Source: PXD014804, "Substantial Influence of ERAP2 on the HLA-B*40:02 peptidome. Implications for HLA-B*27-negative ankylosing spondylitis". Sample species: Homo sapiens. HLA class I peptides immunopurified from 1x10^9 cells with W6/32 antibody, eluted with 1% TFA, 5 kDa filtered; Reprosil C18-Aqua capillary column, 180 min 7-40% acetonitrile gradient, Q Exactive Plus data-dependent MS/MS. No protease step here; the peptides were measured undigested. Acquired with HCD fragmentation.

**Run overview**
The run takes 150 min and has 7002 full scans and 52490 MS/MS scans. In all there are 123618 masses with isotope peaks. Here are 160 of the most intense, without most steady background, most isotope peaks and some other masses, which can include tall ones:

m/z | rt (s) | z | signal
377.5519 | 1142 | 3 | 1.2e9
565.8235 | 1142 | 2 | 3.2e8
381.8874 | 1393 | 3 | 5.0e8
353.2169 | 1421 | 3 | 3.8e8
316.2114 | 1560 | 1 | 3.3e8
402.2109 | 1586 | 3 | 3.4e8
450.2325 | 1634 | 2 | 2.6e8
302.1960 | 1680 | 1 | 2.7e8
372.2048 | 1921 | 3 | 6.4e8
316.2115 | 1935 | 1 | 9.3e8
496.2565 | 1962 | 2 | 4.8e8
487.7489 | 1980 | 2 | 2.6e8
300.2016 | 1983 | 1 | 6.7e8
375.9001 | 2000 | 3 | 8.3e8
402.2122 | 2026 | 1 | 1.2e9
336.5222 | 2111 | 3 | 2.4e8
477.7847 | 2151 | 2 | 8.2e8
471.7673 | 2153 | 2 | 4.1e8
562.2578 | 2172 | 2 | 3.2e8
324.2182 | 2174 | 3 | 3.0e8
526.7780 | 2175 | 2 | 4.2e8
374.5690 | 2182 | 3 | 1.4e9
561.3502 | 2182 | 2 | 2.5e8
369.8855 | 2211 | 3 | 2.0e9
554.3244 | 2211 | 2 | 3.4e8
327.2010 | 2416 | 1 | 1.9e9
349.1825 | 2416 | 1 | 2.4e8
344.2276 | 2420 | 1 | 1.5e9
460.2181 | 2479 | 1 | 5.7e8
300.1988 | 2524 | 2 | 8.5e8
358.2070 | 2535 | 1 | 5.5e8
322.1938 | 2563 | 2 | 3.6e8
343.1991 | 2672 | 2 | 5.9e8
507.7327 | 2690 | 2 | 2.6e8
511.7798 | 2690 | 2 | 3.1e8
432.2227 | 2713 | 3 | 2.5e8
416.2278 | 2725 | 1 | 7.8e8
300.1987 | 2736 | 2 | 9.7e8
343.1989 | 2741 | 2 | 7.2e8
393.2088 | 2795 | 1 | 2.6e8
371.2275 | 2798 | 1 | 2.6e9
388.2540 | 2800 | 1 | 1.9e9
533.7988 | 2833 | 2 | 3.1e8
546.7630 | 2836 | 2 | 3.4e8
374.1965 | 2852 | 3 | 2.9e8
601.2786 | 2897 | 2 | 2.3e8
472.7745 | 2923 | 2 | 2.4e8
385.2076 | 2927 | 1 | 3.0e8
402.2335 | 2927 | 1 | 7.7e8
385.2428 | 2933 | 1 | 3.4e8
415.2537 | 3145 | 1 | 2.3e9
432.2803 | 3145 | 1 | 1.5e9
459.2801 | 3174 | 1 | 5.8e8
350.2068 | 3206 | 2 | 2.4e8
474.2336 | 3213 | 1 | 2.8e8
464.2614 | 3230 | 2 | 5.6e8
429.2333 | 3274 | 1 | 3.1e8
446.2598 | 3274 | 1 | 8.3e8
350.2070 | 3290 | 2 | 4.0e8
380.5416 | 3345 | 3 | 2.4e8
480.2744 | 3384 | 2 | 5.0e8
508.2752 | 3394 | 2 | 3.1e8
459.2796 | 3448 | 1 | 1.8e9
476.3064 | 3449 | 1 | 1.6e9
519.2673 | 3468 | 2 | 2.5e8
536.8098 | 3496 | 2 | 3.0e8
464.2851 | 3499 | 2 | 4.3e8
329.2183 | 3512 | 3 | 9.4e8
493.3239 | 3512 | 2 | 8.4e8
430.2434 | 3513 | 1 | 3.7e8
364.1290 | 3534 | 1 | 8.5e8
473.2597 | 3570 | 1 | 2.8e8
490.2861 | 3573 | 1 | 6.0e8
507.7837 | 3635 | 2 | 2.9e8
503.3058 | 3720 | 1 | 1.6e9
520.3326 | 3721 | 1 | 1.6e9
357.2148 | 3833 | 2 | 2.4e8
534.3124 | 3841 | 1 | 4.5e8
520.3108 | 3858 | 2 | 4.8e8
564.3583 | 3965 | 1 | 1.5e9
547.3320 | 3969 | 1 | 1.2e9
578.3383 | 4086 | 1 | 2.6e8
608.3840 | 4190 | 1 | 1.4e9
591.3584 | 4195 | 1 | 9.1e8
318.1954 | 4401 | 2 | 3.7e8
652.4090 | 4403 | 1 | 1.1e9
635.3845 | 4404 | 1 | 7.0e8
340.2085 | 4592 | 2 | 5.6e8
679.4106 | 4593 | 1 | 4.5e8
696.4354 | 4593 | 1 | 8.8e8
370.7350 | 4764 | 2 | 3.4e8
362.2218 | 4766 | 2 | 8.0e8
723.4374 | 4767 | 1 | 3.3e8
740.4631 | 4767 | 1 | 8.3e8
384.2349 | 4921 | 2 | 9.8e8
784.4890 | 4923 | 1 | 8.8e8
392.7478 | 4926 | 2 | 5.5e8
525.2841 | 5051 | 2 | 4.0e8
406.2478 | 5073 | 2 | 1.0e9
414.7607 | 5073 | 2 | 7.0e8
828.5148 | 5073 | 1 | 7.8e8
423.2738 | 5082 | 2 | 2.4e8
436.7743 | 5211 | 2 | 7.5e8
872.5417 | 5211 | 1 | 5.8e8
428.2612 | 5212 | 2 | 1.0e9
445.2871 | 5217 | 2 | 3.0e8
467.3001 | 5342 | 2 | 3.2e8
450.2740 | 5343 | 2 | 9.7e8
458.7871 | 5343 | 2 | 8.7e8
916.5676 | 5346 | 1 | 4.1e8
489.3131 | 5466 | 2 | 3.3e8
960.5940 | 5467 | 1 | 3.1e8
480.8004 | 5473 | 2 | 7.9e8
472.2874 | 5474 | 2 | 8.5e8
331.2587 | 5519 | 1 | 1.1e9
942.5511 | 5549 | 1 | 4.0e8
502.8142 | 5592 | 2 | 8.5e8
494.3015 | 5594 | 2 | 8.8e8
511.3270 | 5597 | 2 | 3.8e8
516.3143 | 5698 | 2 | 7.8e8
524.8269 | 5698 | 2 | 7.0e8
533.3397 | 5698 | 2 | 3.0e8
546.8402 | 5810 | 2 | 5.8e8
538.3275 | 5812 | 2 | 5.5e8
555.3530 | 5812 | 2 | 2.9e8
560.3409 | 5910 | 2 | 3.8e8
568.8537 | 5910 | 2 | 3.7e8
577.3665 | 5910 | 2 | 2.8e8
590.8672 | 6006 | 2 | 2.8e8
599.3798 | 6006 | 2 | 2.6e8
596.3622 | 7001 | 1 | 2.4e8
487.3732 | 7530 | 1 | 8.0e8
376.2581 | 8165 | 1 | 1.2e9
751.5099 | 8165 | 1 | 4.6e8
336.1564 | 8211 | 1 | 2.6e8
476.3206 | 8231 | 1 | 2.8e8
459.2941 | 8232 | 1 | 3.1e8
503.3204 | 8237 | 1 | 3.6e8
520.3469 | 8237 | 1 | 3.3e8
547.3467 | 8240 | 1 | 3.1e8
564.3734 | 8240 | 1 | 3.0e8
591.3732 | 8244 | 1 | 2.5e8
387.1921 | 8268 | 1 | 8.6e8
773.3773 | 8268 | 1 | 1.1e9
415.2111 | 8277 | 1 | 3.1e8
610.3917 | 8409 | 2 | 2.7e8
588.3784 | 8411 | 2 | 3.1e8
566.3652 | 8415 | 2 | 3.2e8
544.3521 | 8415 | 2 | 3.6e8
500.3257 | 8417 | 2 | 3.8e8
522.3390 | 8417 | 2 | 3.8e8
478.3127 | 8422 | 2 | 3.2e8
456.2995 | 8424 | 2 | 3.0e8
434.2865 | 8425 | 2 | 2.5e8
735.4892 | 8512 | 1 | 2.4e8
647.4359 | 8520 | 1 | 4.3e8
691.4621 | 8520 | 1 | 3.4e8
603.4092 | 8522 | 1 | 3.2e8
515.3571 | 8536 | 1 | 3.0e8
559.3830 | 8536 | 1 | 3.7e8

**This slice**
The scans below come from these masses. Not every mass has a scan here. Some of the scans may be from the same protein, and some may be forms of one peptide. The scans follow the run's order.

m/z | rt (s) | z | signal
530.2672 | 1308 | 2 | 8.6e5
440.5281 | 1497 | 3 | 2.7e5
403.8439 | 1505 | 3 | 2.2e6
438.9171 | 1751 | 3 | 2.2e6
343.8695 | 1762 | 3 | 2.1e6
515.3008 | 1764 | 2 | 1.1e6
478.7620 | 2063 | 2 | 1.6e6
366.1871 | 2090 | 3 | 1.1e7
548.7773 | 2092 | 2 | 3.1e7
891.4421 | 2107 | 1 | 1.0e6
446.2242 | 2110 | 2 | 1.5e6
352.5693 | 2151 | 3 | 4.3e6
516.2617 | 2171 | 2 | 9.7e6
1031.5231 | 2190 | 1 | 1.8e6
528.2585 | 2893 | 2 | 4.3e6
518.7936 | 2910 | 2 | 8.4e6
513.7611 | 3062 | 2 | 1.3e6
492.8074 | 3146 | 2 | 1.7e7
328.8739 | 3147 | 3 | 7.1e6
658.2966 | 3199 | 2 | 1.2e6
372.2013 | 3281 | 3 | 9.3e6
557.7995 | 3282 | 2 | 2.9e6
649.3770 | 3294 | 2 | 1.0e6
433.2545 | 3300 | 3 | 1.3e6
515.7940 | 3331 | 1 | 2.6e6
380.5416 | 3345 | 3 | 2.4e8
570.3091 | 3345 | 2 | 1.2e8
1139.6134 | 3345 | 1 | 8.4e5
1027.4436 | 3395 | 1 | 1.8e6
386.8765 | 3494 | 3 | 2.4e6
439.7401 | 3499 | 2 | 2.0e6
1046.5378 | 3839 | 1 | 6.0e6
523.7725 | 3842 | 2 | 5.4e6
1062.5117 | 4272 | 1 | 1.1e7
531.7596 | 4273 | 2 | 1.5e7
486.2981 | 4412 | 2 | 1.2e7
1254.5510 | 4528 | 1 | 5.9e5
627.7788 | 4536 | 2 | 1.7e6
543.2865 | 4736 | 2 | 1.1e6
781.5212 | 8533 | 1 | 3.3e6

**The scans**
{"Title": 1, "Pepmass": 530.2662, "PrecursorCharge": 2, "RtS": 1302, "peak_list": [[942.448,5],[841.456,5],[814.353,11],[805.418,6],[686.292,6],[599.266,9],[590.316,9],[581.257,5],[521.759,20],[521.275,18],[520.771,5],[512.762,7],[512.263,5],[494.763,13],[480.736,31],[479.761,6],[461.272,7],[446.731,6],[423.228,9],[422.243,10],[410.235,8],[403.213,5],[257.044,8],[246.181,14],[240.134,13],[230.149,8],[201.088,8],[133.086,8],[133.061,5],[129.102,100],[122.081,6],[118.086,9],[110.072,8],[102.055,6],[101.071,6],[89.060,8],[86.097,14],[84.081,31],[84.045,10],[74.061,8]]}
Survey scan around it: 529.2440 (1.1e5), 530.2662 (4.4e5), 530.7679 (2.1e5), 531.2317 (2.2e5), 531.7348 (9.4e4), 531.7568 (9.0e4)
Explained peaks: y(1) = 118.09, y(2) = 246.18, y(4) = 461.27, y(5) = 590.32, y(7)^2 = 410.24, b(5) = 599.27, b(6) = 686.29, b(7) = 814.35, b(8) = 942.45, b(5)-H2O = 581.26, a(1) = 84.05, precursor-NH3^2 = 521.76, imm. T = 74.06, imm. K-NH3 = 84.08, imm. Q = 101.07, imm. E = 102.06
Best hit: (pyro)-QETKESQKV
Certainty: probable, 90%
Not ruled out: none in contention
From: DNA replication licensing factor MCM3 (MCM3, P25205)

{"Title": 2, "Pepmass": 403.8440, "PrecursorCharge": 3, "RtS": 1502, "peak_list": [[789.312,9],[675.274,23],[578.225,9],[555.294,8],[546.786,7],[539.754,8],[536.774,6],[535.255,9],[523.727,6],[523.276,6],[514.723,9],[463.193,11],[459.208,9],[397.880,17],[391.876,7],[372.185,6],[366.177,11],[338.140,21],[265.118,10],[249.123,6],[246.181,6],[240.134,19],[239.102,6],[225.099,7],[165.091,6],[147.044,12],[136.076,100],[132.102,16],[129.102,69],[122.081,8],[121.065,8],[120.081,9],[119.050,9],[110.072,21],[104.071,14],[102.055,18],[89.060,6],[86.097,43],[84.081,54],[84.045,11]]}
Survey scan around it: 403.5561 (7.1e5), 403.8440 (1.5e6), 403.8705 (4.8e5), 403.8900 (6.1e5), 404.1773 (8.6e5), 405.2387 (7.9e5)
Explained peaks: y(2) = 239.10, y(4) = 463.19, y(5) = 578.23, y(6) = 675.27, y(6)^2 = 338.14, y(7) = 789.31, y(8)^2 = 459.21, y(9)^2 = 523.73, b(4) = 535.26, b(9)^2 = 514.72, a(2) = 265.12, internal-EKN = 372.19, imm. E-H2O = 84.05, imm. K-NH3 = 84.08, imm. E = 102.06, imm. H = 110.07, imm. Y = 136.08
Best hit: YEKNPDSHGY
Certainty: secure, 99%
Not ruled out: none in contention
From: NADH dehydrogenase [ubiquinone] 1 beta subcomplex subunit 11, mitochondrial (NDUFB11, Q9NX14)

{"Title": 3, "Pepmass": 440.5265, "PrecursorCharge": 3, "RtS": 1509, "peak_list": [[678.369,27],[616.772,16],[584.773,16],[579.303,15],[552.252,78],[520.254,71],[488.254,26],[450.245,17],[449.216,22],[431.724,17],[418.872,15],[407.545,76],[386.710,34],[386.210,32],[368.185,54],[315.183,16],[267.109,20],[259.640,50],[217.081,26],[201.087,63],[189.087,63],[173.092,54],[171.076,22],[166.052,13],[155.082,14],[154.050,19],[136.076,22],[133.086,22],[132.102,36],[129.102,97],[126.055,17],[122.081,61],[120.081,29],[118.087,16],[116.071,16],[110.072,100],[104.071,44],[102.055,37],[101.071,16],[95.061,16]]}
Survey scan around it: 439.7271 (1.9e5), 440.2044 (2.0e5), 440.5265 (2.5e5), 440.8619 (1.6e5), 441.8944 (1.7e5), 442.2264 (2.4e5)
Explained peaks: none made
Best hit: none found

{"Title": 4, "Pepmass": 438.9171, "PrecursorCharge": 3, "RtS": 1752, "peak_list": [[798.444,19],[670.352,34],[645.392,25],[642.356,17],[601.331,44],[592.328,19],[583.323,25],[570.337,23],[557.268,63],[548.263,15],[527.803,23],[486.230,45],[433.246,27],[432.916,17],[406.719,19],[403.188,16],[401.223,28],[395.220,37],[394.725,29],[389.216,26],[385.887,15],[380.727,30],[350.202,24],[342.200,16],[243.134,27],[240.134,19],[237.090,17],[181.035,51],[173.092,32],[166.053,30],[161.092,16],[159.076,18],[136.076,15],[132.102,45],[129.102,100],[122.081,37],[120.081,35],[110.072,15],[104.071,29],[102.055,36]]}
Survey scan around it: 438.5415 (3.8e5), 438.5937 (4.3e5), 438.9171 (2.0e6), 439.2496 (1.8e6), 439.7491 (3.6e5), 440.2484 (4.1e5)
Explained peaks: y(1) = 132.10, y(5) = 645.39, b(4) = 486.23, b(5) = 557.27, b(6) = 670.35, b(7) = 798.44, b(9)^2 = 527.80, b(10)^2 = 592.33, y(2)-H2O = 243.13, b(10)-H2O^2 = 583.32, a(6) = 642.36, precursor-H2O^3 = 432.92, precursor-NH3^3 = 433.25, imm. E = 102.06
Best hit: REAEALKQKEL
Certainty: secure, 99%
Not ruled out: none in contention
From: Microfibrillar-associated protein 1 (MFAP1, P55081)

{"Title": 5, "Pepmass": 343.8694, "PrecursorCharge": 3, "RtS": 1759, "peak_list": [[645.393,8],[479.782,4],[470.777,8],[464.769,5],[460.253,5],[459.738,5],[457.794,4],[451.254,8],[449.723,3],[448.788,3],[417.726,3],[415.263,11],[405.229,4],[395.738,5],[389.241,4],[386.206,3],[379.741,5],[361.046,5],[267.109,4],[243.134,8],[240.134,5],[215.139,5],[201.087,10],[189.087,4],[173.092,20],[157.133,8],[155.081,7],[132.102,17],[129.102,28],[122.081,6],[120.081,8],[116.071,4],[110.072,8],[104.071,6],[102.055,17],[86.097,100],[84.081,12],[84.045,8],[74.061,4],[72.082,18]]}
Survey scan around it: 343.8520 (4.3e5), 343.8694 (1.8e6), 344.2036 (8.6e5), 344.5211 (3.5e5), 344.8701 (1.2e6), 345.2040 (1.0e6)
Relative to scan 4, the neutral mass is about 285.14 Da lighter. Recurring here: that scan's y(1) and y(5). Shifted by that mass: scan 4's b(4) to 201.09 (b(2) here).
Explained peaks: y(1) = 132.10, y(3) = 389.24, y(5) = 645.39, y(6)^2 = 379.74, y(7)^2 = 415.26, y(8)^2 = 479.78, b(2) = 201.09, y(2)-H2O = 243.13, y(8)-H2O^2 = 470.78, a(2) = 173.09, internal-QKE = 386.21, imm. E-H2O = 84.05, imm. K-NH3 = 84.08, imm. L/I = 86.10, imm. E = 102.06
Best hit: AEALKQKEL
Certainty: secure, 99%
Not ruled out: none in contention
From: Microfibrillar-associated protein 1 (MFAP1, P55081)

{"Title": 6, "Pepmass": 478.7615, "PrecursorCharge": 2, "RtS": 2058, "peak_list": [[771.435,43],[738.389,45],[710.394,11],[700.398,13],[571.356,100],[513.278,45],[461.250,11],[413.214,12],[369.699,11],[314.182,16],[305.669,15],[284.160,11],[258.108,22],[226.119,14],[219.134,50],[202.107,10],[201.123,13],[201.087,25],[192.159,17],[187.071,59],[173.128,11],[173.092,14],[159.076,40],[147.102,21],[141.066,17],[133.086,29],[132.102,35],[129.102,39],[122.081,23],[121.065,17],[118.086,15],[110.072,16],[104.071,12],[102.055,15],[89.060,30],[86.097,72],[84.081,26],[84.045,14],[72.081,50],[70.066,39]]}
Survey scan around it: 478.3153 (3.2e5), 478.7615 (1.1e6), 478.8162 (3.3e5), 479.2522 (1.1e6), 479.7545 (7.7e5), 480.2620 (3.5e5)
Explained peaks: y(1) = 132.10, y(2) = 219.13, b(5) = 513.28, b(6)^2 = 305.67, b(7) = 738.39, b(7)^2 = 369.70, b(8)^2 = 413.21, y(7)-H2O = 710.39, a(2) = 201.12, internal-GAP = 226.12, imm. P = 70.07, imm. V = 72.08, imm. E-H2O = 84.05, imm. L/I = 86.10, imm. E = 102.06
Best hit: VERGAPQSL
Certainty: secure, 99%
Not ruled out: none in contention
From: Disco-interacting protein 2 homolog B (DIP2B, Q9P265)

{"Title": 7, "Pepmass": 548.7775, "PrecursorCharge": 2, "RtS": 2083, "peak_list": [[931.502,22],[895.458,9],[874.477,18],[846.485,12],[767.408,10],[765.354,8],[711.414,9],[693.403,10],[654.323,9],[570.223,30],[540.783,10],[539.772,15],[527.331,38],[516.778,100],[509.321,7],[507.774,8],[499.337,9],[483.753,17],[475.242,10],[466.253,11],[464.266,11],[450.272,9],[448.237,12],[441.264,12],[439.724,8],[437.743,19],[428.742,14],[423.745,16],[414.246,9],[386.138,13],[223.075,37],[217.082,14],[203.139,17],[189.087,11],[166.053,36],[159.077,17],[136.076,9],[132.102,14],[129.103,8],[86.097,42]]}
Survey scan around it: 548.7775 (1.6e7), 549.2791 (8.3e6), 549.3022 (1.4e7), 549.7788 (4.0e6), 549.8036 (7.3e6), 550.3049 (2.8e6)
Explained peaks: y(1) = 166.05, y(2) = 223.08, y(3) = 386.14, y(5) = 570.22, b(3) = 414.25, b(4) = 527.33, b(6) = 711.41, b(7) = 874.48, b(7)^2 = 437.74, b(8) = 931.50, b(8)^2 = 466.25, y(2)-CH4SO = 159.08, b(4)-H2O = 509.32, b(6)-H2O = 693.40, b(7)-H2O^2 = 428.74, a(4) = 499.34, a(7) = 846.49, precursor-CH4SO^2 = 516.78, precursor-H2O^2 = 539.77, imm. L/I = 86.10, imm. Y = 136.08
Best hit: REKLPSYGM(ox)
Certainty: secure, 99%
Not ruled out: none in contention
From: ATP-dependent DNA/RNA helicase DHX36 (DHX36, Q9H2U1)

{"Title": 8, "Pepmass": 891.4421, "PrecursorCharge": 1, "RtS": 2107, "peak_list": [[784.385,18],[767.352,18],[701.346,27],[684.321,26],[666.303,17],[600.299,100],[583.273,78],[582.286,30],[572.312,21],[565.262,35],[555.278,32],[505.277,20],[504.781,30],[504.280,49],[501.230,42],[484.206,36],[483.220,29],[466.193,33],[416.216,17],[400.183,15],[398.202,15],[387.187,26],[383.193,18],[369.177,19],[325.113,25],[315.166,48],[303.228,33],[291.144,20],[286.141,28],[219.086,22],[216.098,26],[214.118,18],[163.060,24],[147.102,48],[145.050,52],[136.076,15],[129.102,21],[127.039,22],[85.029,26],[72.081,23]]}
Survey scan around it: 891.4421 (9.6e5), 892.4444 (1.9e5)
Explained peaks: b(3) = 286.14, b(4) = 387.19, b(5) = 501.23, b(6) = 600.30, b(7) = 701.35, b(4)-H2O = 369.18, b(5)-H2O = 483.22, b(5)-NH3 = 484.21, b(6)-H2O = 582.29, b(6)-NH3 = 583.27, b(7)-NH3 = 684.32, b(8)-H2O = 784.39, internal-NV = 214.12, internal-TN = 216.10, internal-VTN = 315.17, internal-TNVT = 416.22, imm. V = 72.08
Best hit: GEVTNVTTA
Certainty: secure, 99%
Not ruled out: none in contention
From: Nuclear receptor-binding protein (NRBP1, Q9UHY1)

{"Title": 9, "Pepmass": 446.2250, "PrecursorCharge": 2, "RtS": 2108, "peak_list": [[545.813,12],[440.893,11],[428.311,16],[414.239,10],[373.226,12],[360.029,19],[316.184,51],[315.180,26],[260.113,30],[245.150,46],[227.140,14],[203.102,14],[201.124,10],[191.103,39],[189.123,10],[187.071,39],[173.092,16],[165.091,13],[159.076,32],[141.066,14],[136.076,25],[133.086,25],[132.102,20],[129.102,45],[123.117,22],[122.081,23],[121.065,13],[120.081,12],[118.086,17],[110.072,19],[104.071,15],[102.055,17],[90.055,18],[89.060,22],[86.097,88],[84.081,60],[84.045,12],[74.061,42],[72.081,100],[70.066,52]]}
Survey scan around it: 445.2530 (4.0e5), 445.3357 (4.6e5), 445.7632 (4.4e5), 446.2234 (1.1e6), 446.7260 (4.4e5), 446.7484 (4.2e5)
Explained peaks: y(1) = 90.06, y(2) = 191.10, b(2) = 187.07, y(2)-H2O = 173.09, a(2) = 159.08, imm. V = 72.08, imm. T = 74.06, imm. E-H2O = 84.05, imm. E = 102.06
Best hit: GEVTNVTTA
Certainty: uncertain, 60%
Not ruled out: TVAAADATAT, outside chance, 10%; something unlisted, outside chance, 30%
Another sequence also explains some of the peaks.
From: Nuclear receptor-binding protein (NRBP1, Q9UHY1), if the peptide is right

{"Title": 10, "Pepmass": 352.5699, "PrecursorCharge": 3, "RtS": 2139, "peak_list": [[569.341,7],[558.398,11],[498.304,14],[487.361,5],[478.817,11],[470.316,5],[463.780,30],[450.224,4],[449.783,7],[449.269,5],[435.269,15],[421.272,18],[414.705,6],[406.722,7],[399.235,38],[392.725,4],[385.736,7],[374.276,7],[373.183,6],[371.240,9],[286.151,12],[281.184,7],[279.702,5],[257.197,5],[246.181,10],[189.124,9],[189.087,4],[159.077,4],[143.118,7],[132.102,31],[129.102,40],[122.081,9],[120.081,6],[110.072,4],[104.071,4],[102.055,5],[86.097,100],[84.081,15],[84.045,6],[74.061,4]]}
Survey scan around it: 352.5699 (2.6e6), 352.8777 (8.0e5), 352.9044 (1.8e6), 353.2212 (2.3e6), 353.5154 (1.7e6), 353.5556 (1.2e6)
Explained peaks: y(2) = 246.18, y(3) = 374.28, y(4) = 487.36, y(5) = 558.40, y(5)^2 = 279.70, b(2) = 286.15, b(3) = 399.24, b(4) = 498.30, b(5) = 569.34, a(3) = 371.24, internal-KK = 257.20, imm. E-H2O = 84.05, imm. K-NH3 = 84.08, imm. L/I = 86.10, imm. E = 102.06
Best hit: RELVAIKKV
Certainty: secure, 99%
Not ruled out: none in contention
From: Glycogen synthase kinase-3 alpha (GSK3A, P49840)

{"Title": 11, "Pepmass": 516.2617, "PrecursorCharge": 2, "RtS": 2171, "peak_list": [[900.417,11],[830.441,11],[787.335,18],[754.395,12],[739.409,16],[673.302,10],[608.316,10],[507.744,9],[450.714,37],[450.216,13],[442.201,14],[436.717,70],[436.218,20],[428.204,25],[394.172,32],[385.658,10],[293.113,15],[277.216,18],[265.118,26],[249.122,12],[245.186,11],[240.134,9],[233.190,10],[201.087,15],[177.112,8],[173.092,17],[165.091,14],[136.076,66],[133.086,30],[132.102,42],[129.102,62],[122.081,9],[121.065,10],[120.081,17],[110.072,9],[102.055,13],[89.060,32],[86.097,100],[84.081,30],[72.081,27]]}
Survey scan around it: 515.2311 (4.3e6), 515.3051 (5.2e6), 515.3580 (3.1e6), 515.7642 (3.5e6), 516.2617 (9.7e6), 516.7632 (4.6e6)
Explained peaks: y(1) = 132.10, y(2) = 245.19, y(6) = 739.41, b(2) = 293.11, b(6) = 787.34, b(6)^2 = 394.17, b(7) = 900.42, b(7)^2 = 450.71, b(6)-NH3^2 = 385.66, b(7)-NH3^2 = 442.20, a(2) = 265.12, precursor-NH3^2 = 507.74, imm. K-NH3 = 84.08, imm. L/I = 86.10, imm. E = 102.06, imm. H = 110.07, imm. Y = 136.08
Best hit: YEKHDNLL
Certainty: probable, 90%
Not ruled out: none in contention
From: DNA replication licensing factor MCM3 (MCM3, P25205)

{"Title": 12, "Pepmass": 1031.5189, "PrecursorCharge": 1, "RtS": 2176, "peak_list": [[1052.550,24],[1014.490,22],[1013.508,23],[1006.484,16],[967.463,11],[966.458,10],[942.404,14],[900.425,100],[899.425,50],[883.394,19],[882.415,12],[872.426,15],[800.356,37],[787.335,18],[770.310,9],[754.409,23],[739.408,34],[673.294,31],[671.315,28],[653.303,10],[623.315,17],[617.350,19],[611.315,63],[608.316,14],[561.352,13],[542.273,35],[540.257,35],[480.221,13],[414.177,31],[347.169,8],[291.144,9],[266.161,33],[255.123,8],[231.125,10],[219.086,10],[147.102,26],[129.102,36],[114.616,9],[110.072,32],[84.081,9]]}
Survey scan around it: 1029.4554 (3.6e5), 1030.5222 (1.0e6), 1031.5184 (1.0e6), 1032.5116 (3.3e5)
The same neutral mass as scan 11, in a different charge state and at about the same time. The peaks in common include that scan's b(6), b(7) and y(6).
Explained peaks: y(5) = 611.32, y(6) = 739.41, b(5) = 673.29, b(6) = 787.34, b(7) = 900.43, b(4)-H2O = 540.26, b(6)-NH3 = 770.31, b(7)-H2O = 882.42, b(7)-NH3 = 883.39, a(7) = 872.43, precursor-H2O = 1013.51, precursor-NH3 = 1014.49, internal-KH = 266.16, internal-HDNL = 480.22, imm. K-NH3 = 84.08, imm. H = 110.07
Best hit: YEKHDNLL
Certainty: secure, 99%
Not ruled out: none in contention
From: DNA replication licensing factor MCM3 (MCM3, P25205)

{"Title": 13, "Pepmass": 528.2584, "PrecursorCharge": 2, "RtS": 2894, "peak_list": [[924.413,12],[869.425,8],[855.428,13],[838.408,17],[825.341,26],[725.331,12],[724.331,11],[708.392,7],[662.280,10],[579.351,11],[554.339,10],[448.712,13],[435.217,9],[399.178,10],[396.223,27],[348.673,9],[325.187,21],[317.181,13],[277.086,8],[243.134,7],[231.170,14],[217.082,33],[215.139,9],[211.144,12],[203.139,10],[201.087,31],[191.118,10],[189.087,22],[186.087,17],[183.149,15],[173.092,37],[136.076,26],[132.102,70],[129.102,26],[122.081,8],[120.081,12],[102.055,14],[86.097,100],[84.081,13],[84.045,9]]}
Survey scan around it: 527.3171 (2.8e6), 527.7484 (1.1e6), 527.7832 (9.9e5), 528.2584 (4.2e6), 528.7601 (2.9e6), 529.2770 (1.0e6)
Explained peaks: y(1) = 132.10, y(2) = 231.17, y(5) = 579.35, y(6) = 708.39, y(7) = 855.43, b(2) = 201.09, b(6) = 662.28, b(7) = 825.34, b(8) = 924.41, y(7)-NH3 = 838.41, a(2) = 173.09, internal-EM(ox) = 277.09, imm. E-H2O = 84.05, imm. K-NH3 = 84.08, imm. L/I = 86.10, imm. E = 102.06, imm. Y = 136.08
Best hit: AEM(ox)EGKYVI
Certainty: secure, 99%
Not ruled out: none in contention
From: Uncharacterized protein C19orf47 (C19orf47, Q8N9M1)

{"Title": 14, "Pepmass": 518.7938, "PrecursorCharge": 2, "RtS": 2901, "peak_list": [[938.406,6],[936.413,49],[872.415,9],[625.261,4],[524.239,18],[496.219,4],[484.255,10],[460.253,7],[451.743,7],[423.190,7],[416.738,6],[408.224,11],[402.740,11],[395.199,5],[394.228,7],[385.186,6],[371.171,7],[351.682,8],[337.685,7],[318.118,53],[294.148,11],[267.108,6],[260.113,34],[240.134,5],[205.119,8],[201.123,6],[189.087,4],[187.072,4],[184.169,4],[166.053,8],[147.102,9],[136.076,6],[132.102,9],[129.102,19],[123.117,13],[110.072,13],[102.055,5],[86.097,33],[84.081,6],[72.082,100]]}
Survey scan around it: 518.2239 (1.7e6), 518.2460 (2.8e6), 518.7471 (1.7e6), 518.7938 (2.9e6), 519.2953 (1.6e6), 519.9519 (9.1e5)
Explained peaks: y(2) = 205.12, b(2) = 267.11, b(3) = 395.20, b(7)^2 = 416.74, b(8)^2 = 460.25, b(6)-NH3^2 = 351.68, b(7)-NH3^2 = 408.22, b(8)-NH3^2 = 451.74, imm. V = 72.08, imm. K-NH3 = 84.08, imm. L/I = 86.10, imm. E = 102.06, imm. H = 110.07
Best hit: HEKPLNLSV
Certainty: probable, 95%
Not ruled out: none in contention
From: Zinc finger protein 217 (ZNF217, O75362)

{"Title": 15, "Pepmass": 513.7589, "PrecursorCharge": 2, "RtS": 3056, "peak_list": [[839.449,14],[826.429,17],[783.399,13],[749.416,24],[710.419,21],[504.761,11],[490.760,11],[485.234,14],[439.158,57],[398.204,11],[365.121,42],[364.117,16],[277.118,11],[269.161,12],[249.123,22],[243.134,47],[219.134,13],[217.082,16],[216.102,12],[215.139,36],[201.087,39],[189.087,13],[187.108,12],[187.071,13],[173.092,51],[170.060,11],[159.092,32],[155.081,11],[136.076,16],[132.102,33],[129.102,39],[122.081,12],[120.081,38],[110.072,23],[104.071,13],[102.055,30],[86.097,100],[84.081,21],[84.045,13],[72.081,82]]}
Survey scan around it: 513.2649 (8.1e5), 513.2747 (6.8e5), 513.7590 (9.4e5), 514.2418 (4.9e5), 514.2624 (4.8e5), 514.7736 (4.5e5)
Explained peaks: y(1) = 132.10, y(4) = 485.23, y(7) = 826.43, b(2) = 201.09, y(2)-H2O = 243.13, a(2) = 173.09, precursor-H2O^2 = 504.76, internal-SE-CO = 189.09, internal-SE = 217.08, imm. V = 72.08, imm. E-H2O = 84.05, imm. L/I = 86.10, imm. E = 102.06, imm. H = 110.07
Best hit: AEELVHSEI
Certainty: uncertain, 50%
Not ruled out: something unlisted, uncertain, 50%
From: GATOR1 complex protein DEPDC5 (DEPDC5, O75140), if the peptide is right

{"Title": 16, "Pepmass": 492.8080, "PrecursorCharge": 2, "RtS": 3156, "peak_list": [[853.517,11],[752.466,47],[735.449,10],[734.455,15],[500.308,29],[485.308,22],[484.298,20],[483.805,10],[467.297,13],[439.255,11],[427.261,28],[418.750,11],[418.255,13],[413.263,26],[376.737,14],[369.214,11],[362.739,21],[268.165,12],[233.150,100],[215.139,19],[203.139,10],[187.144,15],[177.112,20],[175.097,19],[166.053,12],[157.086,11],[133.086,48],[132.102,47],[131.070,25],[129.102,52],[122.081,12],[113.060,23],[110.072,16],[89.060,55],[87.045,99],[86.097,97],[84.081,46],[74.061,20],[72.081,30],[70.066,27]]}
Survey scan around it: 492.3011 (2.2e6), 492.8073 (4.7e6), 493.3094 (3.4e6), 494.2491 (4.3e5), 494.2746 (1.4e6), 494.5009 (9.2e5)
Explained peaks: y(1) = 132.10, y(2) = 233.15, y(5) = 500.31, b(4) = 485.31, b(7) = 752.47, b(7)^2 = 376.74, b(8) = 853.52, b(8)^2 = 427.26, y(2)-H2O = 215.14, b(3)-NH3 = 369.21, b(4)-H2O = 467.30, b(7)-H2O = 734.46, b(8)-H2O^2 = 418.26, b(8)-NH3^2 = 418.75, precursor-H2O^2 = 483.81, precursor-NH3^2 = 484.30, internal-PGI = 268.17, imm. P = 70.07, imm. V = 72.08, imm. T = 74.06, imm. K-NH3 = 84.08, imm. L/I = 86.10
Best hit: KEKVPGITI
Certainty: probable, 90%
Not ruled out: none in contention
From: Threonylcarbamoyladenosine tRNA methylthiotransferase (CDKAL1, Q5VV42)

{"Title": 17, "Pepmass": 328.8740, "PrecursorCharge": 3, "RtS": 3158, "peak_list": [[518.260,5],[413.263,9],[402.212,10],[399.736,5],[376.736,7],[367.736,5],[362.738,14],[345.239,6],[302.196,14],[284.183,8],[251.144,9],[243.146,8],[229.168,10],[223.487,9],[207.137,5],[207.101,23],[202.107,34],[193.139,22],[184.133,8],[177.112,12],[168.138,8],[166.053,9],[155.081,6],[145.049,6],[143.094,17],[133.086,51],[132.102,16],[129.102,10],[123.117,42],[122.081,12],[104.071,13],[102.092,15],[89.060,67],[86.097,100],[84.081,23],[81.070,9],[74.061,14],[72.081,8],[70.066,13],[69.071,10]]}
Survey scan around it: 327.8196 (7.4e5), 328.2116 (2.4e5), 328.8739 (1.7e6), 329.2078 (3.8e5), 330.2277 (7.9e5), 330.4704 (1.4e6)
Explained peaks: y(1) = 132.10, b(7)^2 = 376.74, b(7)-H2O^2 = 367.74, imm. P = 70.07, imm. V = 72.08, imm. T = 74.06, imm. K-NH3 = 84.08, imm. L/I = 86.10
Best hit: KEKVPGITI
Certainty: favoured, 80%
Not ruled out: something unlisted, outside chance, 20%
From: Threonylcarbamoyladenosine tRNA methylthiotransferase (CDKAL1, Q5VV42), if the peptide is right

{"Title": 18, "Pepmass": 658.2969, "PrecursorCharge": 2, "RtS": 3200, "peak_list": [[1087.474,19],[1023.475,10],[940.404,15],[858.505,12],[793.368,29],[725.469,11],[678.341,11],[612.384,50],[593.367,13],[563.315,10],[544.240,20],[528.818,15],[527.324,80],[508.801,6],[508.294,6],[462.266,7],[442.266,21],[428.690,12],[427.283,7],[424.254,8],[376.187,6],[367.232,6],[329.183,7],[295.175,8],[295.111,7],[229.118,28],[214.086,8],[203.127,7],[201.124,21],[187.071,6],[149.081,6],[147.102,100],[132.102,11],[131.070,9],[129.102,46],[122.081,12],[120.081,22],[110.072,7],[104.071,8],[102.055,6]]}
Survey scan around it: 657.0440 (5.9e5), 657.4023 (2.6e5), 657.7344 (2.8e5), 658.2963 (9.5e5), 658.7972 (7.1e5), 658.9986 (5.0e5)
Explained peaks: y(1) = 132.10, y(4) = 462.27, y(5) = 563.32, y(6) = 678.34, y(7) = 793.37, y(8) = 940.40, y(9) = 1087.47, y(9)^2 = 544.24, b(2) = 229.12, b(3) = 376.19, y(9)-CH4SO = 1023.48, a(2) = 201.12, imm. E = 102.06, imm. F = 120.08
Best hit: VEFM(ox)DDTSRSI
Certainty: secure, 99%
Not ruled out: none in contention
From: Small ribosomal subunit protein eS28 (RPS28, P62857)

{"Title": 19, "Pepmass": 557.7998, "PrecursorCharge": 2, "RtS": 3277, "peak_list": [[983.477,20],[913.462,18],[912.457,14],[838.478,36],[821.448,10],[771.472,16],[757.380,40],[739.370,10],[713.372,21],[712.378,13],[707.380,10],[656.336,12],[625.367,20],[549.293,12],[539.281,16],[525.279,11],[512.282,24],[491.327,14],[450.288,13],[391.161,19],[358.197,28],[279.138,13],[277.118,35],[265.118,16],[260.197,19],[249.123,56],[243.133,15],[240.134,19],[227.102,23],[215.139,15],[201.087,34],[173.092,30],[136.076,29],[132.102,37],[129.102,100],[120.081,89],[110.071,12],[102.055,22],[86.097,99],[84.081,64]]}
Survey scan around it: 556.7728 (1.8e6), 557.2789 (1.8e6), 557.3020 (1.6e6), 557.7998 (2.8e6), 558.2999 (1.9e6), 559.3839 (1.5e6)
Explained peaks: y(1) = 132.10, y(2) = 260.20, y(4) = 512.28, y(5) = 625.37, y(7) = 838.48, b(2) = 277.12, b(3) = 391.16, y(3)-NH3 = 358.20, y(7)-NH3 = 821.45, a(2) = 249.12, imm. K-NH3 = 84.08, imm. L/I = 86.10, imm. E = 102.06, imm. H = 110.07, imm. F = 120.08
Best hit: FENVIHDKL
Certainty: secure, 99%
Not ruled out: none in contention
From: Nuclear autoantigen Sp-100 (SP100, P23497)

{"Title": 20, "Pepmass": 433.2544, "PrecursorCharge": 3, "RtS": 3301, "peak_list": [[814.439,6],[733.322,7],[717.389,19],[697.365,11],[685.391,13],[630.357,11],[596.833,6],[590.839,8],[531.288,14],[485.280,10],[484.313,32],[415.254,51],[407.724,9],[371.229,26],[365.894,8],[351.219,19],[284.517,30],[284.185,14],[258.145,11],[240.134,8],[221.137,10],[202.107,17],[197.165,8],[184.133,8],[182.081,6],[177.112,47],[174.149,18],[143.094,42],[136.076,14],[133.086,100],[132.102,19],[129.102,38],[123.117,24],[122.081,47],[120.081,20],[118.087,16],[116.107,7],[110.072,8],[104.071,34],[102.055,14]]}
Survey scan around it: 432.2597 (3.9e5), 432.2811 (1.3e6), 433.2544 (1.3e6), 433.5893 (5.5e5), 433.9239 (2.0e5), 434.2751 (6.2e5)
Explained peaks: y(1) = 118.09, y(4) = 531.29, y(5) = 630.36, y(6) = 717.39, y(7) = 814.44, y(7)^2 = 407.72, b(2) = 258.15, b(3) = 371.23, b(4) = 484.31, b(10)^2 = 590.84, b(2)-H2O = 240.13, b(3)-H2O^2 = 177.11, internal-PSVRQE = 697.37, imm. E = 102.06
Best hit: KELLPSVRQEV
Certainty: secure, 99%
Not ruled out: none in contention
From: Ferroptosis suppressor protein 1 (AIFM2, Q9BRQ8)

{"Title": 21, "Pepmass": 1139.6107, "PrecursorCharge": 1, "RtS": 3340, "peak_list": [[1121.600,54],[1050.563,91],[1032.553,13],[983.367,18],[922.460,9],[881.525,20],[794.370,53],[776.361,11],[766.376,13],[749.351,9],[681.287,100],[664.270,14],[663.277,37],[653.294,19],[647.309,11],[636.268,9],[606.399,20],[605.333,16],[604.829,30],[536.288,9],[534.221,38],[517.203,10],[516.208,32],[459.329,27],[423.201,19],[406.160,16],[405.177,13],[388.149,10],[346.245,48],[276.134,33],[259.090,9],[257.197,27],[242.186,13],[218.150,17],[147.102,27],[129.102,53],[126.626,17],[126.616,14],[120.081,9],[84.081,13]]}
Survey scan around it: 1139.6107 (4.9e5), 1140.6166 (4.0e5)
Explained peaks: y(2) = 218.15, y(3) = 346.25, y(4) = 459.33, y(5) = 606.40, y(7) = 881.53, b(2) = 259.09, b(3) = 406.16, b(4) = 534.22, b(5) = 681.29, b(6) = 794.37, b(7) = 922.46, b(8) = 1050.56, b(4)-H2O = 516.21, b(5)-H2O = 663.28, b(6)-H2O = 776.36, b(8)-H2O = 1032.55, a(5) = 653.29, a(6) = 766.38, precursor-H2O = 1121.60, internal-IK = 242.19, internal-KK = 257.20, internal-FQ = 276.13, internal-EFQ = 405.18, internal-FQF = 423.20, internal-FQFI = 536.29, imm. K-NH3 = 84.08, imm. F = 120.08
Best hit: EEFQFIKKA
Certainty: secure, 99%
Not ruled out: none in contention
From: Microfibrillar-associated protein 1 (MFAP1, P55081)

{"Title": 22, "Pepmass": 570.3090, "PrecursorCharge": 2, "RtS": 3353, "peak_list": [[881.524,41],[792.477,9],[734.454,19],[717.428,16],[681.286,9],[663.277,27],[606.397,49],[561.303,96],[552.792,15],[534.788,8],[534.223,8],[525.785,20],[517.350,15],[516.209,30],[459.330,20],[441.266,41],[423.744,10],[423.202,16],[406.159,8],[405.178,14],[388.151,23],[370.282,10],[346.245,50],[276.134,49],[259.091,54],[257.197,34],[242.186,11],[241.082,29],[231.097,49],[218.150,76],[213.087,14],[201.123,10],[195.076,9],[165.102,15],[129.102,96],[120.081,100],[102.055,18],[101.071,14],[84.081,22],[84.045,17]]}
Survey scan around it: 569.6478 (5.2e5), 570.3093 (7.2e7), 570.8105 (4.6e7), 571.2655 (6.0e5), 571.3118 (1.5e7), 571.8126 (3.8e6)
Same neutral mass as scan 21, at another charge and at about the same time. Shared peaks include that scan's b(3), b(4), b(5), y(2), y(3), y(4), y(5) and y(7).
Explained peaks: y(2) = 218.15, y(3) = 346.25, y(4) = 459.33, y(5) = 606.40, y(6) = 734.45, y(7) = 881.52, y(7)^2 = 441.27, b(2) = 259.09, b(3) = 406.16, b(4) = 534.22, b(5) = 681.29, b(8)^2 = 525.79, y(2)-NH3 = 201.12, y(6)-NH3 = 717.43, b(2)-H2O = 241.08, b(3)-H2O = 388.15, b(4)-H2O = 516.21, b(5)-H2O = 663.28, a(1) = 102.06, a(2) = 231.10, precursor-H2O^2 = 561.30, internal-IK = 242.19, internal-KK = 257.20, internal-FQ = 276.13, internal-IKK = 370.28, internal-EFQ = 405.18, internal-FQF = 423.20, internal-FIKK = 517.35, imm. E-H2O = 84.05, imm. K-NH3 = 84.08, imm. Q = 101.07, imm. F = 120.08
Best hit: EEFQFIKKA
Certainty: secure, 99%
Not ruled out: none in contention
From: Microfibrillar-associated protein 1 (MFAP1, P55081)

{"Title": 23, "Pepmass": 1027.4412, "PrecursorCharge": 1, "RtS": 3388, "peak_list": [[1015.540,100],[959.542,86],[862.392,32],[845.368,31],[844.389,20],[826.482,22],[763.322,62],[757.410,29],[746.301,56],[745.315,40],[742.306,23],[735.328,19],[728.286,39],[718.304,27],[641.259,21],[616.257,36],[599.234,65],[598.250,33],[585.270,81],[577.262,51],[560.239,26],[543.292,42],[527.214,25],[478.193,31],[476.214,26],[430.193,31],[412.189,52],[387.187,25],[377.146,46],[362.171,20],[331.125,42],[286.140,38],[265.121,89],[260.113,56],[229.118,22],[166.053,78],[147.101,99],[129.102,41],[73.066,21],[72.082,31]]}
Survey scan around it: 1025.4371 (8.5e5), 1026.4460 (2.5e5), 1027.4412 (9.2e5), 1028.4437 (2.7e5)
Explained peaks: y(1) = 166.05, y(2) = 265.12, y(3) = 412.19, y(4) = 527.21, y(5) = 641.26, y(6) = 742.31, b(3) = 286.14, b(4) = 387.19, b(6) = 616.26, b(7) = 763.32, b(8) = 862.39, y(5)-CH4SO = 577.26, b(6)-H2O = 598.25, b(6)-NH3 = 599.23, b(7)-H2O = 745.32, b(7)-NH3 = 746.30, b(8)-H2O = 844.39, b(8)-NH3 = 845.37, a(7) = 735.33, internal-EV = 229.12, internal-TND = 331.13, internal-DFV = 362.17, internal-NDF = 377.15, internal-VTND = 430.19, internal-NDFV = 476.21, internal-TNDF = 478.19, imm. V = 72.08
Best hit: GEVTNDFVM(ox)
Certainty: secure, 99%
Not ruled out: none in contention
From: Large ribosomal subunit protein uL3 (RPL3, P39023)

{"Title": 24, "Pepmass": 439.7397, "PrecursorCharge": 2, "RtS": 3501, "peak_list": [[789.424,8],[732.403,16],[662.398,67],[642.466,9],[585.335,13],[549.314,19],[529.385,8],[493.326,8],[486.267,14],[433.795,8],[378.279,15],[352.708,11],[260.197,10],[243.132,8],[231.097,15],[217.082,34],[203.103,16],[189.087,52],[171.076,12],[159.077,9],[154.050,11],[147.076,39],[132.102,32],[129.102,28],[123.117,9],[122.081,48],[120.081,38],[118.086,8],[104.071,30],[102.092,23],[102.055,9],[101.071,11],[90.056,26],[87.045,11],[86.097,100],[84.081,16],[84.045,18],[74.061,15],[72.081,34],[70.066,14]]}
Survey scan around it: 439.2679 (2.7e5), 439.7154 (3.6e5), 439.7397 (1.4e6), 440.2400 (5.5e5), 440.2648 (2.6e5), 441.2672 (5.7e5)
Explained peaks: y(1) = 90.06, y(2) = 147.08, y(5) = 549.31, y(6) = 662.40, b(2) = 217.08, b(4) = 486.27, b(5) = 585.34, b(6) = 732.40, b(7) = 789.42, a(2) = 189.09, internal-EI = 243.13, imm. V = 72.08, imm. E-H2O = 84.05, imm. L/I = 86.10, imm. E = 102.06, imm. F = 120.08
Best hit: SEIRVFGA
Certainty: secure, 99%
Not ruled out: none in contention
From: Nuclear pore membrane glycoprotein 210 (NUP210, Q8TEM1)

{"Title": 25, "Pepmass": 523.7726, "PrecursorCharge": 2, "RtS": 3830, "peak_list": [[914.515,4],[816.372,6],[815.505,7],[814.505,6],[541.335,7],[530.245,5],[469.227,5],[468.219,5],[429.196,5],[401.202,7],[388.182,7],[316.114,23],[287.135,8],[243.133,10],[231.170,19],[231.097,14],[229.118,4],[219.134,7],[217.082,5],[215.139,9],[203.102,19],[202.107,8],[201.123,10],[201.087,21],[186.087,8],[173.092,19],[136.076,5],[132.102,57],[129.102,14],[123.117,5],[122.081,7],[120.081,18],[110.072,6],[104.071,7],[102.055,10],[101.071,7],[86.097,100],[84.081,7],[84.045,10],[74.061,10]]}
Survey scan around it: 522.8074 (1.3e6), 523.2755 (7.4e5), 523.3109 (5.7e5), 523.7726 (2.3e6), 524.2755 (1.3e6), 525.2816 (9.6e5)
Explained peaks: y(1) = 132.10, y(2) = 231.17, b(2) = 201.09, b(3) = 316.11, b(4) = 429.20, b(5) = 530.25, b(8) = 816.37, a(2) = 173.09, a(4) = 401.20, internal-GQ = 186.09, internal-DI-CO = 201.12, internal-TT = 203.10, internal-IT = 215.14, internal-DI = 229.12, internal-TGQ = 287.14, internal-TTGQ = 388.18, imm. T = 74.06, imm. E-H2O = 84.05, imm. L/I = 86.10, imm. Q = 101.07, imm. E = 102.06
Best hit: AEDITTGQVL
Certainty: secure, 99%
Not ruled out: none in contention
From: Nuclear pore membrane glycoprotein 210 (NUP210, Q8TEM1)

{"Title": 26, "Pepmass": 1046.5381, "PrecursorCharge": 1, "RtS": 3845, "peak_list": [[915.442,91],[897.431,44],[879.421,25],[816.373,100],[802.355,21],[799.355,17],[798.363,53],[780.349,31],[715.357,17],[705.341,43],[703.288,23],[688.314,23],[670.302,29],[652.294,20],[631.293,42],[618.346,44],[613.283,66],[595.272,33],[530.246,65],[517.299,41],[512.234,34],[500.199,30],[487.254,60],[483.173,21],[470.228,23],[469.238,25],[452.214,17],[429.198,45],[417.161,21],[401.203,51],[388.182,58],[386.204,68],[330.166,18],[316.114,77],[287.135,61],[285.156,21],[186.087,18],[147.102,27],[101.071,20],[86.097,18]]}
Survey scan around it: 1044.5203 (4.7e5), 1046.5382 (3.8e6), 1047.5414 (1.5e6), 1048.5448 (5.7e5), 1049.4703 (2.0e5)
The same neutral mass as scan 25, at another charge and at about the same time. The peaks in common include that scan's b(3), b(4), b(5) and b(8).
Explained peaks: y(5) = 517.30, y(6) = 618.35, b(3) = 316.11, b(4) = 429.20, b(5) = 530.25, b(6) = 631.29, b(7) = 688.31, b(8) = 816.37, b(9) = 915.44, b(5)-H2O = 512.23, b(6)-H2O = 613.28, b(7)-H2O = 670.30, b(8)-H2O = 798.36, b(9)-H2O = 897.43, a(4) = 401.20, internal-GQ = 186.09, internal-GQV = 285.16, internal-TGQ = 287.14, internal-DIT = 330.17, internal-TGQV = 386.20, internal-TTGQ = 388.18, imm. L/I = 86.10, imm. Q = 101.07
Best hit: AEDITTGQVL
Certainty: secure, 99%
Not ruled out: none in contention
From: Nuclear pore membrane glycoprotein 210 (NUP210, Q8TEM1)

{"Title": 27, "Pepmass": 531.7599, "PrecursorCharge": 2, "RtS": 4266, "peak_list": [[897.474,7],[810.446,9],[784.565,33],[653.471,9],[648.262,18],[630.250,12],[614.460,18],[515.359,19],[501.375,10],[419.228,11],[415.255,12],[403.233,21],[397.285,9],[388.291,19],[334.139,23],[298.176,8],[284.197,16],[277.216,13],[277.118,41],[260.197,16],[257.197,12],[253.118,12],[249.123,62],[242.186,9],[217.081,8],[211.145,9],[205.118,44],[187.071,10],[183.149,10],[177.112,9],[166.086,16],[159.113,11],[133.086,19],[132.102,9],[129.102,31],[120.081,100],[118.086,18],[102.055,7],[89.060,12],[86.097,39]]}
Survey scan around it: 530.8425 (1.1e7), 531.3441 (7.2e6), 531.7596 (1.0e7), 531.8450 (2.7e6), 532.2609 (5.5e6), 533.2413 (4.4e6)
Explained peaks: y(1) = 118.09, y(2) = 205.12, y(4) = 415.26, b(5) = 648.26, b(5)-H2O = 630.25, a(1) = 102.06, internal-PLS = 298.18, imm. L/I = 86.10, imm. F = 120.08
Best hit: EEFNQPLSV
Certainty: probable, 90%
Not ruled out: none in contention
From: SCL-interrupting locus protein (STIL, Q15468)

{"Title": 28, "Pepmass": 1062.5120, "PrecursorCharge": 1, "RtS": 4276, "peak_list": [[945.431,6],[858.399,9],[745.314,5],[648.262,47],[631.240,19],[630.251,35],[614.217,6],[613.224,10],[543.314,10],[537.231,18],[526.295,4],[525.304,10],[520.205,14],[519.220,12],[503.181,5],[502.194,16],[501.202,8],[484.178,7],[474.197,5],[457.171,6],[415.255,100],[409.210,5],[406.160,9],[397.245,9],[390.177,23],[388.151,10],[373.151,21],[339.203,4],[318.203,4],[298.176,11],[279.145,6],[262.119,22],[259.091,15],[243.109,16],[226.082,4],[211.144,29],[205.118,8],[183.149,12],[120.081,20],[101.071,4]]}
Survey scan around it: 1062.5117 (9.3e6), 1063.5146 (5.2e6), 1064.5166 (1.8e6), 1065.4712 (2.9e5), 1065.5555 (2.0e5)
Same neutral mass as scan 27, in a different charge state and at about the same time. The peaks in common include that scan's b(5), y(2) and y(4).
Explained peaks: y(2) = 205.12, y(3) = 318.20, y(4) = 415.26, y(5) = 543.31, b(2) = 259.09, b(3) = 406.16, b(4) = 520.21, b(5) = 648.26, b(6) = 745.31, b(7) = 858.40, b(8) = 945.43, y(4)-H2O = 397.25, y(5)-H2O = 525.30, b(4)-H2O = 502.19, b(4)-NH3 = 503.18, b(5)-H2O = 630.25, b(5)-NH3 = 631.24, internal-PL-CO = 183.15, internal-PL = 211.14, internal-NQ = 243.11, internal-FN = 262.12, internal-PLS = 298.18, internal-QPL = 339.20, internal-FNQ = 390.18, internal-EFNQ = 519.22, imm. Q = 101.07, imm. F = 120.08
Best hit: EEFNQPLSV
Certainty: secure, 99%
Not ruled out: none in contention
From: SCL-interrupting locus protein (STIL, Q15468)

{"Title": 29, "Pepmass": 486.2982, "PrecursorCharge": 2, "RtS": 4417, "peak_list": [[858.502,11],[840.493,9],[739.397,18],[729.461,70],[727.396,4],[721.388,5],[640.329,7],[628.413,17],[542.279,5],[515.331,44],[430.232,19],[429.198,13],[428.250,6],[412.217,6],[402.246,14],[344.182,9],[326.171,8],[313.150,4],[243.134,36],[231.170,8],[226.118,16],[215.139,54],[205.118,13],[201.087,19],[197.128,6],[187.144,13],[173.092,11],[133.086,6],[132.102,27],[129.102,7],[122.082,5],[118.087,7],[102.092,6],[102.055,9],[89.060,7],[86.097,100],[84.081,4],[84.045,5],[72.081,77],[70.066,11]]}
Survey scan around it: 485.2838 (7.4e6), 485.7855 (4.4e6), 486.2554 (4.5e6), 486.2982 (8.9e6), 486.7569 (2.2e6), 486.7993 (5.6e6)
Explained peaks: y(1) = 132.10, y(3) = 402.25, y(4) = 515.33, y(5) = 628.41, y(6) = 729.46, y(7) = 858.50, b(2) = 243.13, b(3) = 344.18, b(7) = 840.49, b(3)-H2O = 326.17, a(2) = 215.14, imm. E-H2O = 84.05, imm. L/I = 86.10, imm. E = 102.06
Best hit: LETIINRL
Certainty: favoured, 65%
Not ruled out: LETLLRNI, outside chance, 15%; LETLLRQV, outside chance, 15%
Another sequence also explains some of the peaks.
From: 5'-AMP-activated protein kinase subunit gamma-1 (PRKAG1, P54619), if the peptide is right

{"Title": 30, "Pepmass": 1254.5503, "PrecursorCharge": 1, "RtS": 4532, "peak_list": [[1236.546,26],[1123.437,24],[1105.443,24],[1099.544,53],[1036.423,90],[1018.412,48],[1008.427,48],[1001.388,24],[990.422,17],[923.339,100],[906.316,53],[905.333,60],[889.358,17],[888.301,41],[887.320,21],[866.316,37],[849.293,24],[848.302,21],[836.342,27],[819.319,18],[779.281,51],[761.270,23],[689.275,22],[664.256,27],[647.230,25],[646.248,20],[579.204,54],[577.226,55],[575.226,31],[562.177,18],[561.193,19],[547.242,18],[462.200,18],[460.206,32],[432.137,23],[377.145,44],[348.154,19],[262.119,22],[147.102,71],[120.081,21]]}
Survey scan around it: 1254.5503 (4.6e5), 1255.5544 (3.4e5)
Explained peaks: b(3) = 348.15, b(4) = 462.20, b(5) = 577.23, b(6) = 664.26, b(7) = 779.28, b(8) = 866.32, b(9) = 923.34, b(10) = 1036.42, b(6)-H2O = 646.25, b(6)-NH3 = 647.23, b(7)-H2O = 761.27, b(8)-H2O = 848.30, b(8)-NH3 = 849.29, b(9)-H2O = 905.33, b(9)-NH3 = 906.32, b(10)-H2O = 1018.41, b(11)-H2O = 1105.44, a(10) = 1008.43, precursor-H2O = 1236.55, internal-FN = 262.12, internal-FND = 377.15, internal-NDSD = 432.14, imm. F = 120.08
Best hit: AEFNDSDSGISL
Certainty: secure, 99%
Not ruled out: none in contention
From: Nuclear factor erythroid 2-related factor 2 (NFE2L2, Q16236)

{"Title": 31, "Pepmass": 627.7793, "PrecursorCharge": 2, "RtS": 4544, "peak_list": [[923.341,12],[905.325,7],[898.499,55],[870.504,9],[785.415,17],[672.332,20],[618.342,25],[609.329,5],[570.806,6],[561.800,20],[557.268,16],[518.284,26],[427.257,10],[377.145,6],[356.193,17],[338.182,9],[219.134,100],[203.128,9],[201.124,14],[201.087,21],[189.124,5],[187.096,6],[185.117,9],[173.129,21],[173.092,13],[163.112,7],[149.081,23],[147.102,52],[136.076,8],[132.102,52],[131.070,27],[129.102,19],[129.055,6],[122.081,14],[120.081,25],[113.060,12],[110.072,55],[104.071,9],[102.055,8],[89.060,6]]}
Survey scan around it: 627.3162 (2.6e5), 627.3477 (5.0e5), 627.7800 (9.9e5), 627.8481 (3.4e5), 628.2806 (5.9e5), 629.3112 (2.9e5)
Explained peaks: y(1) = 132.10, y(2) = 219.13, b(2) = 201.09, b(9) = 923.34, y(2)-H2O = 201.12, b(9)-H2O = 905.33, a(2) = 173.09, internal-FND = 377.15, imm. E = 102.06, imm. F = 120.08
Best hit: AEFNDSDSGISL
Certainty: probable, 90%
Not ruled out: none in contention
From: Nuclear factor erythroid 2-related factor 2 (NFE2L2, Q16236)

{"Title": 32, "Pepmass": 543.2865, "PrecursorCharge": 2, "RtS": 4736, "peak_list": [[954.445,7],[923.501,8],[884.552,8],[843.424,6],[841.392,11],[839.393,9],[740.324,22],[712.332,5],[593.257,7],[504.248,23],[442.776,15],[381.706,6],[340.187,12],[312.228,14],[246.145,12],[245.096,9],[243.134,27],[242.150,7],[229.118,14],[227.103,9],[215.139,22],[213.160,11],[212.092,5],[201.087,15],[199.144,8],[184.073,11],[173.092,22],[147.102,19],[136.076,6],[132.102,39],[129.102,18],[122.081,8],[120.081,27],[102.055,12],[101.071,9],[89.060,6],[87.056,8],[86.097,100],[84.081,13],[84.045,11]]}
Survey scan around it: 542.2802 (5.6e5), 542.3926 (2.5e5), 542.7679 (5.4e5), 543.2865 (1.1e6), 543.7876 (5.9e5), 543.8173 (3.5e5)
Explained peaks: y(1) = 132.10, y(4) = 504.25, y(7) = 843.42, b(2) = 243.13, b(3) = 340.19, y(2)-H2O = 242.15, a(2) = 215.14, internal-PELPM(ox)Q = 712.33, imm. E-H2O = 84.05, imm. L/I = 86.10, imm. Q = 101.07, imm. E = 102.06
Best hit: IEPELPM(ox)QL
Certainty: probable, 90%
Not ruled out: none in contention
From: Nuclear pore membrane glycoprotein 210 (NUP210, Q8TEM1)

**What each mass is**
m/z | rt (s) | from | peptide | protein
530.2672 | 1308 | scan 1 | (pyro)-QETKESQKV | MCM3
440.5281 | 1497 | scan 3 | not assigned | -
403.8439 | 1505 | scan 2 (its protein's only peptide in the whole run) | YEKNPDSHGY | NDUFB11 (rests on one peptide)
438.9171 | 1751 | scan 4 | REAEALKQKEL | MFAP1
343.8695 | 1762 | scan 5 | AEALKQKEL | MFAP1
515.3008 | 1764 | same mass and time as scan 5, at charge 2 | AEALKQKEL | MFAP1
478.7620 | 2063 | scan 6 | VERGAPQSL | DIP2B
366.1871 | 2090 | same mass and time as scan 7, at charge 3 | REKLPSYGM(ox) | DHX36
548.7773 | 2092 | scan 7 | REKLPSYGM(ox) | DHX36
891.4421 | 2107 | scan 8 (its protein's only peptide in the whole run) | GEVTNVTTA | NRBP1 (rests on one peptide)
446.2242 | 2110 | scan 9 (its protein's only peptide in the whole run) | GEVTNVTTA (uncertain) | NRBP1, if the peptide is right (rests on one peptide)
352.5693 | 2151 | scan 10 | RELVAIKKV | GSK3A
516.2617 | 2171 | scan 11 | YEKHDNLL | MCM3
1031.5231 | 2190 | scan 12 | YEKHDNLL | MCM3
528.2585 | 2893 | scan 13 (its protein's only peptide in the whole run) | AEM(ox)EGKYVI | C19orf47 (rests on one peptide)
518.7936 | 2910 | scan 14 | HEKPLNLSV | ZNF217
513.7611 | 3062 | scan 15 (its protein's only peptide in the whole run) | AEELVHSEI (only a guess) | DEPDC5, if the peptide is right (rests on one peptide)
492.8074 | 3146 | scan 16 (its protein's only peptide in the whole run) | KEKVPGITI | CDKAL1 (rests on one peptide)
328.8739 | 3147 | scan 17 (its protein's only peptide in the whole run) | KEKVPGITI (uncertain) | CDKAL1, if the peptide is right (rests on one peptide)
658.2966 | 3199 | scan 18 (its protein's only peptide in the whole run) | VEFM(ox)DDTSRSI | RPS28 (rests on one peptide)
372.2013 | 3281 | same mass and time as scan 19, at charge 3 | FENVIHDKL | SP100
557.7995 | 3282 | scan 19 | FENVIHDKL | SP100
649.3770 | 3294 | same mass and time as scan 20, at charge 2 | KELLPSVRQEV | AIFM2
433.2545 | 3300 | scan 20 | KELLPSVRQEV | AIFM2
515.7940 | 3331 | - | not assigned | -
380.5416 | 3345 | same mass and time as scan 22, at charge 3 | EEFQFIKKA | MFAP1
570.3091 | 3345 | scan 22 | EEFQFIKKA | MFAP1
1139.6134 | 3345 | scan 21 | EEFQFIKKA | MFAP1
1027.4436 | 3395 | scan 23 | GEVTNDFVM(ox) | RPL3
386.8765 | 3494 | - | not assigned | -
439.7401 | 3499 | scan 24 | SEIRVFGA | NUP210
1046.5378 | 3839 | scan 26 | AEDITTGQVL | NUP210
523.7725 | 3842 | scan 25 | AEDITTGQVL | NUP210
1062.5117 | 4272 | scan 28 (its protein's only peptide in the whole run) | EEFNQPLSV | STIL (rests on one peptide)
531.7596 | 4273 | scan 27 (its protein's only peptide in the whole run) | EEFNQPLSV | STIL (rests on one peptide)
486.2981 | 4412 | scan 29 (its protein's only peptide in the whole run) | LETIINRL (uncertain) | PRKAG1, if the peptide is right (rests on one peptide)
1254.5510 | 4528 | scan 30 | AEFNDSDSGISL | NFE2L2
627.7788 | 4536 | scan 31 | AEFNDSDSGISL | NFE2L2
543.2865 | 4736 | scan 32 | IEPELPM(ox)QL | NUP210
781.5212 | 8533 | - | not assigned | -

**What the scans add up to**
- Scans 1, 11 and 12: 2 peptides of DNA replication licensing factor MCM3 (MCM3, P25205). These scans cover residues 545-552 and 729-737 of its 808 residues.
- Scans 4, 5, 21 and 22: 3 peptides of Microfibrillar-associated protein 1 (MFAP1, P55081). These scans cover residues 58-66 and 215-225 of its 439 residues.
- Scans 24, 25, 26 and 32: 3 peptides of Nuclear pore membrane glycoprotein 210 (NUP210, Q8TEM1). These scans cover residues 98-107, 819-827 and 1707-1714 of its 1887 residues.